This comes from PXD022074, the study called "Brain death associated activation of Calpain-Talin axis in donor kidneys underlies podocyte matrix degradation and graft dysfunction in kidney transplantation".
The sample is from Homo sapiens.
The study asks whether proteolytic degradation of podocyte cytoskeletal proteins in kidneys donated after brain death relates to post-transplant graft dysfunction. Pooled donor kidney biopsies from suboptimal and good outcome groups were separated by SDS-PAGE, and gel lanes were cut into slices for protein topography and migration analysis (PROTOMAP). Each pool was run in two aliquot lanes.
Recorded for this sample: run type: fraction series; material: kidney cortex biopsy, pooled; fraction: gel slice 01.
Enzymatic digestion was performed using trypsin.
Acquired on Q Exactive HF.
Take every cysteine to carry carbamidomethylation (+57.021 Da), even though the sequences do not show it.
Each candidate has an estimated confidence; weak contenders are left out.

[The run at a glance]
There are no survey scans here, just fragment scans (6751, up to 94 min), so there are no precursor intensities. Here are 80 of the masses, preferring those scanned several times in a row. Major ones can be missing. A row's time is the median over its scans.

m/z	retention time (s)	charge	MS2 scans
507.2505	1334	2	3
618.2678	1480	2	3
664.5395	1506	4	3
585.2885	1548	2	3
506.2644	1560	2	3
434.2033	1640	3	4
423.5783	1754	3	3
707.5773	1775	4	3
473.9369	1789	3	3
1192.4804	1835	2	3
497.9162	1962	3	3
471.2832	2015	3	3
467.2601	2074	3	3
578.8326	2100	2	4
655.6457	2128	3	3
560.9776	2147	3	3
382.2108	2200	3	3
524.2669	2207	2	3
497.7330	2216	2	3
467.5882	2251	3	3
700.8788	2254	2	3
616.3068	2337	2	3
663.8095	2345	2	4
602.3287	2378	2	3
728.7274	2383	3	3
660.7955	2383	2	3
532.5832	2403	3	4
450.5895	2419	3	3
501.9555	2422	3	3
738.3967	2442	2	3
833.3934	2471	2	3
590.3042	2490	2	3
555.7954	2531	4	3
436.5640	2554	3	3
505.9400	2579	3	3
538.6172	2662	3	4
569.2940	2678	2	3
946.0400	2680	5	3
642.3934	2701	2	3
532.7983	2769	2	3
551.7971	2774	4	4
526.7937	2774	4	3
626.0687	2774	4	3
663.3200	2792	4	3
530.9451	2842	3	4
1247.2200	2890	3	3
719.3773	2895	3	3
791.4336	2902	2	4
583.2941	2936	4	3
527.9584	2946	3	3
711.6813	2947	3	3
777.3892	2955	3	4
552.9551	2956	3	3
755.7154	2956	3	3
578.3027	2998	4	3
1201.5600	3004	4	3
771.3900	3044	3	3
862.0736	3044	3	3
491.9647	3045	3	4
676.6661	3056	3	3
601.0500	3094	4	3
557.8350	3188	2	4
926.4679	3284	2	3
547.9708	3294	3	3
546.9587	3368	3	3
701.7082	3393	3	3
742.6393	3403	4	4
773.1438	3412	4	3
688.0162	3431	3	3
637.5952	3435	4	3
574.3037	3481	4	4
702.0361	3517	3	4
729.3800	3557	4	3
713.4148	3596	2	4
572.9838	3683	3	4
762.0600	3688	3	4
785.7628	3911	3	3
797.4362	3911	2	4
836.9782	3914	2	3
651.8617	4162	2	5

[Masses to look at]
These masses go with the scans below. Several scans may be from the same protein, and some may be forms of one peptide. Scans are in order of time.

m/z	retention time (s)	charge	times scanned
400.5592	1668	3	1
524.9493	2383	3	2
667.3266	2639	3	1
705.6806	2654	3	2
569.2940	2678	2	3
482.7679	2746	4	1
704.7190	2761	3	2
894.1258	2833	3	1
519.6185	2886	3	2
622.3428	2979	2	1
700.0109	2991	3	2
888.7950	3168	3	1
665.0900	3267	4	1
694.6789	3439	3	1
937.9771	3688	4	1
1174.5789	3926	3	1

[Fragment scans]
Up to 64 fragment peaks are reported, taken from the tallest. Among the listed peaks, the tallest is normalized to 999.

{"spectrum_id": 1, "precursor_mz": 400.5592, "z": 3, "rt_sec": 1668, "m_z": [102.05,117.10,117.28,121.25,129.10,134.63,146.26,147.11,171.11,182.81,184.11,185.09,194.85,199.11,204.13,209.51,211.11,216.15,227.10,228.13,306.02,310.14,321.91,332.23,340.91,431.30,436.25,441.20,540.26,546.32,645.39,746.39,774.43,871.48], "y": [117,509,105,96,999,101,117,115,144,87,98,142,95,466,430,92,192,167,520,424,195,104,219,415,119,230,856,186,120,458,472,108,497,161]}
Interpreted peaks: y1-H2O+ (129.10), y8++ (436.25), int(PE) (227.10), y7+ (774.43), y6+ (645.39), int(TP) (199.11), y5+ (546.32), y2+ (204.13), b2+ (228.13), y3+ (332.23), y4+ (431.30), b2-NH3+ (211.11), int(PEVD) (441.20), y4++ (216.15), y8+ (871.48), int(TP-CO) (171.11), int(PEVDV) (540.26), imm(E) (102.05), y1+ (147.11)
Assignment: VQTPEVDVKGK
Confidence: 99%

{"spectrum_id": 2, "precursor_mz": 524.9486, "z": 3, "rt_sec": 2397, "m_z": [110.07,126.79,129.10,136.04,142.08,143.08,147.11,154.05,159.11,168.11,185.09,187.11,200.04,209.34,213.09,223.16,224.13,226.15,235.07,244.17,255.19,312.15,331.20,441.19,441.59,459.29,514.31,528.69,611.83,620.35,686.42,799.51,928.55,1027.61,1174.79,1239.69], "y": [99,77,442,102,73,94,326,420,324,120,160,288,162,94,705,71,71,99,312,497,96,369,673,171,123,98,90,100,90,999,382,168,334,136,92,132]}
Interpreted peaks: y11++ (620.35), int(PD) (213.09), y3+ (331.20), y2+ (244.17), y1-H2O+ (129.10), y6+ (686.42), int(PDV) (312.15), y8+ (928.55), y1+ (147.11), a2+ (159.11), int(SM[Oxidation]) (235.07), b2+ (187.11), int(PDVE) (441.19), y7+ (799.51), int(SP) (185.09), y9+ (1027.61), y11+ (1239.69), y2-H2O+ (226.15), y4+ (459.29), y11-NH3++ (611.83), y9++ (514.31)
Assignment: VSM[Oxidation]PDVELNLKSPK
Confidence: 99%

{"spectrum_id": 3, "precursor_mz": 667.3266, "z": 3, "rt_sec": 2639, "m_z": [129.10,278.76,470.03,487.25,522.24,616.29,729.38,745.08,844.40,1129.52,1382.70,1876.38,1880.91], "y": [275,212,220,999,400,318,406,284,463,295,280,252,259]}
Interpreted peaks: y5+ (487.25), y8+ (844.40), y7+ (729.38), b10++ (522.24), y6+ (616.29), y11+ (1129.52), y1-H2O+ (129.10)
Assignment: APKM[Oxidation]DVNVGDIDIEGPEGK
Confidence: 90%

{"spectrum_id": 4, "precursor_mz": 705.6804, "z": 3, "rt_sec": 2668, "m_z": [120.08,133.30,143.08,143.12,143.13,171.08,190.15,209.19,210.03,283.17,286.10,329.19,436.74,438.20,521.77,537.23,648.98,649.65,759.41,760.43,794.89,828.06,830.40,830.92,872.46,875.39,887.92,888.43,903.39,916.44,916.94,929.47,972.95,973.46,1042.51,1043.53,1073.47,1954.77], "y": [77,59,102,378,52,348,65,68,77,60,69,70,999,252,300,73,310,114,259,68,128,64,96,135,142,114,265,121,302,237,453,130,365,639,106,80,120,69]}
Interpreted peaks: y8++ (436.74), y18++ isotope (916.94), a2+ (143.12), y19++ (972.95), int(P[Oxidation]G) (171.08), y19+++ (648.98), y10++ (521.77), y17++ (887.92), y7+ (759.41), b5-H2O+ (438.20), y18++ (916.44), y8+ (872.46), y9+ (929.47), y15++ (794.89), y10+ (1042.51), int(P[Oxidation]G-CO) (143.08), y16++ (830.40), imm(F) (120.08), y3+ (329.19), int(P[Oxidation]GD) (286.10)
Assignment: GLP[Oxidation]GDAGREGFP[Oxidation]GP[Oxidation]P[Oxidation]GFIGPR
Confidence: 75%

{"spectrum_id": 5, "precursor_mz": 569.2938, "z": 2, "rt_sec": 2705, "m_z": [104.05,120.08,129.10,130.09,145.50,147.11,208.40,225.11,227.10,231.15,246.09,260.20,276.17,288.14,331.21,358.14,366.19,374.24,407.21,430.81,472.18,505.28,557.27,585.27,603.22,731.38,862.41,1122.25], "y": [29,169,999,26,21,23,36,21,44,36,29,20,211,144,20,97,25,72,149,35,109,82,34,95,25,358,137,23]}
Interpreted peaks: y1-H2O+ (129.10), y6+ (731.38), b2+ (276.17), imm(F) (120.08), b3+ (407.21), y7+ (862.41), int(PEMN) (472.18), int(MPE) (358.14), int(PEMNI) (585.27), y4+ (505.28), y3+ (374.24), int(PE) (227.10), imm(M) (104.05), int(MN) (246.09), y1-NH3+ (130.09), y6++ (366.19), y1+ (147.11), y2+ (260.20)
Assignment: FKMPEMNIK
Confidence: 99%

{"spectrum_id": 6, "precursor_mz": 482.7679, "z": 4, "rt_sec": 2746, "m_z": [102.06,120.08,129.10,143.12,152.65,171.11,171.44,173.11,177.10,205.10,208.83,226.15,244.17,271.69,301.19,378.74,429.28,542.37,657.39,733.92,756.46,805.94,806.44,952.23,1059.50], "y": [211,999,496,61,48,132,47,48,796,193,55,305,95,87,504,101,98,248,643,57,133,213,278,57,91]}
Interpreted peaks: imm(F) (120.08), int(GF-CO) (177.10), y6+ (657.39), y3+ (301.19), y1-H2O+ (129.10), y2-H2O+ (226.15), y16++ isotope (806.44), y5+ (542.37), y16++ (805.94), imm(E) (102.06), int(GF) (205.10), y7+ (756.46), b2+ (171.11), y7++ (378.74), y4+ (429.28), y2+ (244.17), y5++ (271.69), a2+ (143.12), y14++ (733.92)
Assignment: IGFSGPKLEGGEVDLKGPK
Confidence: 99%

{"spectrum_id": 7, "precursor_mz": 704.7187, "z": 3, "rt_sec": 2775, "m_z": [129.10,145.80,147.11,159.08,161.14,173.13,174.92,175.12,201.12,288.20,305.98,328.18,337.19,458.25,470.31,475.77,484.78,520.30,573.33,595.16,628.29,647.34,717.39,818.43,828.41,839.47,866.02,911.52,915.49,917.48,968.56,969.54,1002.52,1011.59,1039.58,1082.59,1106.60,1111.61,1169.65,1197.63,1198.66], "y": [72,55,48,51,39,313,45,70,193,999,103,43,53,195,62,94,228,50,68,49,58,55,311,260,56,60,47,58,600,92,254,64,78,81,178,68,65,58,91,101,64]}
Interpreted peaks: y2+ (288.20), y9+ (915.49), a2+ (173.13), y7+ (717.39), y8+ (818.43), b10+ (968.56), b10++ (484.78), y9++ (458.25), b2+ (201.12), b11+ (1039.58), b10-H2O++ (475.77), a11+ (1011.59), y10+ (1002.52), y1+ (175.12), y5+ (573.33), b4+ (470.31), b9+ (911.52), int(AS) (159.08), b11++ (520.30)
Assignment: TVIRLPSGSGAASPTGSAVDIR
Confidence: 99%

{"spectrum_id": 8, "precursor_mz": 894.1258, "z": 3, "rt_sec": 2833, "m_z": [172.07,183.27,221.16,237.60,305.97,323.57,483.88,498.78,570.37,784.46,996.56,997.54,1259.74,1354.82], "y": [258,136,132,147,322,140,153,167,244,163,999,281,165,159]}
Interpreted peaks: y9+ (996.56), b2+ (172.07), y5+ (570.37), y9++ (498.78), y7+ (784.46)
Assignment: GNVDISAPKIEGEM[Oxidation]QVPDVDIRGPK
Confidence: 60%

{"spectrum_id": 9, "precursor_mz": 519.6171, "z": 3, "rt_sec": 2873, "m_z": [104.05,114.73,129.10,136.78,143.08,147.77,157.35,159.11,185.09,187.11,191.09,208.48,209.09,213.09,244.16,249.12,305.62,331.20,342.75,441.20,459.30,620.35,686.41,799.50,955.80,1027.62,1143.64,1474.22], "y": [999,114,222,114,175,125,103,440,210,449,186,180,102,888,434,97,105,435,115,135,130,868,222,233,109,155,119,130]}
Compared with scan 2, the neutral mass is about 15.99 Da lighter. The peaks in common include that scan's b2+, y2+, y3+, y4+, y6+, y7+, y9+ and y11++.
Interpreted peaks: imm(M) (104.05), int(PD) (213.09), y11++ (620.35), b2+ (187.11), a2+ (159.11), y3+ (331.20), y2+ (244.16), y7+ (799.50), y1-H2O+ (129.10), y6+ (686.41), int(SP) (185.09), y9+ (1027.62), int(PDVE) (441.20), y4+ (459.30)
Assignment: VSMPDVELNLKSPK
Confidence: 99%

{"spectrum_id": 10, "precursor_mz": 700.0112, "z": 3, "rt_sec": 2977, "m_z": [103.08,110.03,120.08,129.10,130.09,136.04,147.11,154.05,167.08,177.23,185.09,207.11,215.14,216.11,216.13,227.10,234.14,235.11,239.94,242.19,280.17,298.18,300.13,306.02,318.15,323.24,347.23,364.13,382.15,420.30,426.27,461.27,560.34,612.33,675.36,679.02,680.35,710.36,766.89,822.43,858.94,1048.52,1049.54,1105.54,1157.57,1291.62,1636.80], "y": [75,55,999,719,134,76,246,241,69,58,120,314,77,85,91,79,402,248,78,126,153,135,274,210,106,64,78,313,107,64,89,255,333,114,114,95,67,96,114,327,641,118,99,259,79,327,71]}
Interpreted peaks: imm(F) (120.08), y1-H2O+ (129.10), y16++ (858.94), y2+ (234.14), y5+ (560.34), y7+ (822.43), y12+ (1291.62), a2+ (207.11), b3-H2O+ (364.13), y10+ (1105.54), y4+ (461.27), b2+ (235.11), y1+ (147.11), int(PSL-H2O) (280.17), int(PSL) (298.18), y1-NH3+ (130.09), int(LK) (242.19), int(PS) (185.09), y9+ (1048.52), int(PSLKGE) (612.33), y6+ (675.36), y14++ (766.89), b3+ (382.15), b3-CH4SO+ (318.15), y13++ (710.36), y2-H2O+ (216.13), int(PSLK) (426.27), int(PE) (227.10), y3+ (347.23), int(PS-H2O) (167.08)
Assignment: FSM[Oxidation]PSLKGEGPEFDVNLSK
Confidence: 99%

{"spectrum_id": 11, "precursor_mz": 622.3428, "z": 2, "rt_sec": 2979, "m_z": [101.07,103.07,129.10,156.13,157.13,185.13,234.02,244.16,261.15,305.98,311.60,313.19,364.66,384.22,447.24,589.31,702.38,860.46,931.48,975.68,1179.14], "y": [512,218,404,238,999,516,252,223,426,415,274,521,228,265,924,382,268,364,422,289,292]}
Interpreted peaks: a2+ (157.13), y4+ (447.24), b3+ (313.19), b2+ (185.13), imm(Q) (101.07), y3+ (261.15), y10+ (931.48), y1-H2O+ (129.10), y6+ (589.31), y9+ (860.46), y7+ (702.38), b4+ (384.22)
Assignment: ALQASALAAWGGK
Confidence: 99%

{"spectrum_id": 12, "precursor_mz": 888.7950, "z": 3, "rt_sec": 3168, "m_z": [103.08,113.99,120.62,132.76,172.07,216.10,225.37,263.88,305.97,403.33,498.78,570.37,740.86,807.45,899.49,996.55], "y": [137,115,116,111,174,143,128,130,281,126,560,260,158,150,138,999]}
Interpreted peaks: y9+ (996.55), y9++ (498.78), y5+ (570.37), b2+ (172.07), y8+ (899.49)
Assignment: GNVDISAPKIEGEMQVPDVDIRGPK
Confidence: 60%

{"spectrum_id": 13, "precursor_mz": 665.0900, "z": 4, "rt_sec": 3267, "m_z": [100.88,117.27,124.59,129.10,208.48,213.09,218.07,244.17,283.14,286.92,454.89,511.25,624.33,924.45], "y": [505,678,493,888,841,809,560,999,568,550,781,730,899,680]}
Interpreted peaks: y2+ (244.17), b6+ (624.33), y1-H2O+ (129.10), b5+ (511.25), y16++ (924.45), int(NAP) (283.14)
Assignment: APEVNLNAPDVDVHGPDWNLKMPK via the M+1 peak
Confidence: 55%

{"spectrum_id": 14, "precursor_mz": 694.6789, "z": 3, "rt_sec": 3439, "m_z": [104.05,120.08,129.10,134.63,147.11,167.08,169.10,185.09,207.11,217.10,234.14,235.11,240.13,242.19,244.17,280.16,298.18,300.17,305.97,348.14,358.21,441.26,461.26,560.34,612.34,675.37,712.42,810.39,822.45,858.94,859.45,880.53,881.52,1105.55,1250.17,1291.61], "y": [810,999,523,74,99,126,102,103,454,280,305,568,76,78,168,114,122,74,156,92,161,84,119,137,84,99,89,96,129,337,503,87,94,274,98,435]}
Compared with scan 10, this peptide measures about 16.00 Da lighter. Shared peaks include scan 10's y2+, y4+, y5+, y6+, y7+, y10+, y12+ and y16++.
Interpreted peaks: imm(F) (120.08), imm(M) (104.05), b2+ (235.11), y1-H2O+ (129.10), y16++ isotope (859.45), a2+ (207.11), y12+ (1291.61), y16++ (858.94), y2+ (234.14), b2-H2O+ (217.10), y10+ (1105.55), y5+ (560.34), y7+ (822.45), int(PS-H2O) (167.08), int(PSL) (298.18), y4+ (461.26), int(PSL-H2O) (280.16), int(PS) (185.09), y6+ (675.37), y1+ (147.11), b3-H2O+ (348.14), int(PSLKGE) (612.34), int(LK) (242.19)
Assignment: FSMPSLKGEGPEFDVNLSK
Confidence: 99%

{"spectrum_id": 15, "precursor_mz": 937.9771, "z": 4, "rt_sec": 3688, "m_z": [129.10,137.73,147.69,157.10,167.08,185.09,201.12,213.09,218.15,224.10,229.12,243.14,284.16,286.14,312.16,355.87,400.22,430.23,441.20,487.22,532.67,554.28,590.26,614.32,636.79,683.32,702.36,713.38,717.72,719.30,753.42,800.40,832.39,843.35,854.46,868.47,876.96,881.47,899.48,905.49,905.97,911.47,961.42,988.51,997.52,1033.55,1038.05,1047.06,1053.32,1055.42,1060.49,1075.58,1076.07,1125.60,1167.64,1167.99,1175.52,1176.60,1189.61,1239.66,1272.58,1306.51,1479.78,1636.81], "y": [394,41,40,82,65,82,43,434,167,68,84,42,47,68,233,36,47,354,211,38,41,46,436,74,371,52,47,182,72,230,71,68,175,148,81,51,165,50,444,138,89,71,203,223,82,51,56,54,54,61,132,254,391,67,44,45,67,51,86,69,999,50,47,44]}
Interpreted peaks: y11+ (1272.58), b9+ (899.48), y5+ (590.26), int(PD) (213.09), y1-H2O+ (129.10), y11++ (636.79), y4+ (430.23), b22++ (1075.58), int(VPD) (312.16), y6+ (719.30), b20-H2O++ (988.51), int(EVPD) (441.20), y8+ (961.42), b7+ (713.38), y7+ (832.39), y2+ (218.15), b17++ (876.96), b18++ (905.49), y9+ (1060.49), b24++ (1189.61), int(DL) (229.12), b20++ (997.52), int(PS) (185.09), int(VG) (157.10), b6+ (614.32), b8+ (800.40), int(GDL) (286.14), y10+ (1175.52), int(PS-H2O) (167.08), b21-H2O++ (1038.05), b21++ (1047.06), int(PDVELE) (683.32), b17-NH3++ (868.47), b9-H2O+ (881.47), b4+ (400.22), int(SVP) (284.16), int(PDVEL) (554.28), y2-NH3+ (201.12), int(LE) (243.14)
Assignment: VKGDVDVSVPKLEGDLTGPSVGVEVPDVELECPDAK
Confidence: 99%

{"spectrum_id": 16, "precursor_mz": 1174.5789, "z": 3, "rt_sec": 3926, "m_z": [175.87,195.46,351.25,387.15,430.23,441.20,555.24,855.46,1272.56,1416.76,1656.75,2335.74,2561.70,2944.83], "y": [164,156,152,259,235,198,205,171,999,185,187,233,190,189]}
Compared with scan 15, the neutral mass is about 227.16 Da lighter. Shared peaks include that scan's y4+ and y11+. Moved by the same mass: scan 15's b6+ to 387.15 (b4+ here).
Interpreted peaks: y11+ (1272.56), b4+ (387.15), y4+ (430.23), b6-H2O+ (555.24), y15+ (1656.75)
Assignment: GDVDVSVPKLEGDLTGPSVGVEVPDVELECPDAK
Confidence: 60%

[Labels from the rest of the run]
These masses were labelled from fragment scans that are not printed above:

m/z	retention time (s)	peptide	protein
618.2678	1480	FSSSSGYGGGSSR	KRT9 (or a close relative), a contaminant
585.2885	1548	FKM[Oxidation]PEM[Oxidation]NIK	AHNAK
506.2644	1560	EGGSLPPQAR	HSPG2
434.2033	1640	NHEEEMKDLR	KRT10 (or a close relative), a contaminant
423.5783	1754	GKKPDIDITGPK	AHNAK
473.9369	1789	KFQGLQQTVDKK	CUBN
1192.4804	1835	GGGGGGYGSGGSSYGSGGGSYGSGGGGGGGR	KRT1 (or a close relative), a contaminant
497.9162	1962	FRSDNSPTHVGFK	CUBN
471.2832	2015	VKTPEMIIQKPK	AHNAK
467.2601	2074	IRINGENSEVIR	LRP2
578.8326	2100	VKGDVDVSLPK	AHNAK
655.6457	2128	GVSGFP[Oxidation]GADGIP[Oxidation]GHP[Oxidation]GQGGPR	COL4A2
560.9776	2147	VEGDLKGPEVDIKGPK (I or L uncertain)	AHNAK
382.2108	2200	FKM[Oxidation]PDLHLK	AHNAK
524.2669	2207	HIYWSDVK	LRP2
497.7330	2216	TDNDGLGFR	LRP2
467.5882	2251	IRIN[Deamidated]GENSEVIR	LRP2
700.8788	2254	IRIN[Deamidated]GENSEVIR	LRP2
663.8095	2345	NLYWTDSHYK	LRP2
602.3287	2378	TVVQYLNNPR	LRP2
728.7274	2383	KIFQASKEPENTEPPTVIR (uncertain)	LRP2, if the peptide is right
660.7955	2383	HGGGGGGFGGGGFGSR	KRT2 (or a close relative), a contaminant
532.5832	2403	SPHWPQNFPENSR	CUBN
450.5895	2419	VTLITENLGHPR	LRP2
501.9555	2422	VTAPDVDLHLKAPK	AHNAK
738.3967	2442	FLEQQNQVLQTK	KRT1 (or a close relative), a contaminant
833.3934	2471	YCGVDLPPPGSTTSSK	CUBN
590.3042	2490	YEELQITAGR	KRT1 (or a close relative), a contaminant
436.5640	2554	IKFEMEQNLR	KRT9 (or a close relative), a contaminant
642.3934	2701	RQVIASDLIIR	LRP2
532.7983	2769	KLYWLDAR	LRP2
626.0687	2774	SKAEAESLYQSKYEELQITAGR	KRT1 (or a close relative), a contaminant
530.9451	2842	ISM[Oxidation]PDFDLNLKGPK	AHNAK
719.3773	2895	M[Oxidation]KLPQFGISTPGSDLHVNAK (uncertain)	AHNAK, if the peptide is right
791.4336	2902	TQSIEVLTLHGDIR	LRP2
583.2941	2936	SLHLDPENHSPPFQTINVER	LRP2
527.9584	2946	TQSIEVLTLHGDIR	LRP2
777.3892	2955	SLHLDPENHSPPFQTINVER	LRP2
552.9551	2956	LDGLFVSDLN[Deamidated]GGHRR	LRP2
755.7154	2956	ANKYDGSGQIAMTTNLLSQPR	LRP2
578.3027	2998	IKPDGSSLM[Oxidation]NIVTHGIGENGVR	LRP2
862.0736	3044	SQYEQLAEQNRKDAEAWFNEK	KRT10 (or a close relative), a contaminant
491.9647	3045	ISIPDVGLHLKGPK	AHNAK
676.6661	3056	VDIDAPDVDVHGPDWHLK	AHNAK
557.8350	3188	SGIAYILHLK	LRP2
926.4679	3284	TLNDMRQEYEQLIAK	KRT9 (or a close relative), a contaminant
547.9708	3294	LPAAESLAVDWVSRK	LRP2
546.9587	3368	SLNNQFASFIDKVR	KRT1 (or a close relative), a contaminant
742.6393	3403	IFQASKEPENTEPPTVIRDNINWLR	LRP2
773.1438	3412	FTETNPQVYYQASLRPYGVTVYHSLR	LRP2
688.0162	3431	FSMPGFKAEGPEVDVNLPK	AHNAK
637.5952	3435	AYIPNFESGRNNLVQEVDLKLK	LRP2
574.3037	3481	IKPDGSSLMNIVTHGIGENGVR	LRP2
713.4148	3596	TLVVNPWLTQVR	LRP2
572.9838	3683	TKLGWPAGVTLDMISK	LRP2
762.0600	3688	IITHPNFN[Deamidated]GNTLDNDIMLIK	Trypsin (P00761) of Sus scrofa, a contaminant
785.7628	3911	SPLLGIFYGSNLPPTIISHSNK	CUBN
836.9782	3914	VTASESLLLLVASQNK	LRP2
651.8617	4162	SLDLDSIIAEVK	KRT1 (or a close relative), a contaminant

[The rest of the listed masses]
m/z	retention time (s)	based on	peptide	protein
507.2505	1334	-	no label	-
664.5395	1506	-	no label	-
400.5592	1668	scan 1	VQTPEVDVKGK	AHNAK
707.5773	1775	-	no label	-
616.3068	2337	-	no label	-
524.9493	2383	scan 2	VSM[Oxidation]PDVELNLKSPK	AHNAK
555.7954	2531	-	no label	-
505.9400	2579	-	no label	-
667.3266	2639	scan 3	APKM[Oxidation]DVNVGDIDIEGPEGK	AHNAK
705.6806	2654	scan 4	GLP[Oxidation]GDAGREGFP[Oxidation]GP[Oxidation]P[Oxidation]GFIGPR (uncertain)	COL4A2, if the peptide is right
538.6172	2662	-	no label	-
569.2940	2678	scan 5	FKMPEMNIK	AHNAK
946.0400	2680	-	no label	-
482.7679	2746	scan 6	IGFSGPKLEGGEVDLKGPK	AHNAK
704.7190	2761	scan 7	TVIRLPSGSGAASPTGSAVDIR	AHNAK
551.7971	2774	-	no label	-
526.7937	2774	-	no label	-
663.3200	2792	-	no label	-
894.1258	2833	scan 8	GNVDISAPKIEGEM[Oxidation]QVPDVDIRGPK (uncertain)	AHNAK, if the peptide is right
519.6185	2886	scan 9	VSMPDVELNLKSPK	AHNAK
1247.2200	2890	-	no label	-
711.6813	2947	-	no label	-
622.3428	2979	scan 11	ALQASALAAWGGK	ALDOB
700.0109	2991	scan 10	FSM[Oxidation]PSLKGEGPEFDVNLSK	AHNAK
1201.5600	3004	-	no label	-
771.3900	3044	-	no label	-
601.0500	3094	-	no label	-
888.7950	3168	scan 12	GNVDISAPKIEGEMQVPDVDIRGPK (uncertain)	AHNAK, if the peptide is right
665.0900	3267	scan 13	APEVNLNAPDVDVHGPDWNLKMPK via the M+1 peak (uncertain)	AHNAK, if the peptide is right
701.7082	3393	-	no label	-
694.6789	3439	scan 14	FSMPSLKGEGPEFDVNLSK	AHNAK
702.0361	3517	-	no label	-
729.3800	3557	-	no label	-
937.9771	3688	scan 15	VKGDVDVSVPKLEGDLTGPSVGVEVPDVELECPDAK	AHNAK
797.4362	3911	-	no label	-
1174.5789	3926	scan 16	GDVDVSVPKLEGDLTGPSVGVEVPDVELECPDAK (uncertain)	AHNAK, if the peptide is right

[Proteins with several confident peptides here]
- Scans 1, 2, 3, 5, 6, 7, 9, 10, 14 and 15: 8 peptides of Neuroblast differentiation-associated protein AHNAK (AHNAK, Q09666). These scans cover residues 204-225, 806-814, 1006-1024, 1617-1635, 1936-1971, 3364-3374, 3415-3428 and 4930-4948 of its 5890 residues. Scans 8, 12, 13 and 16 may belong here too.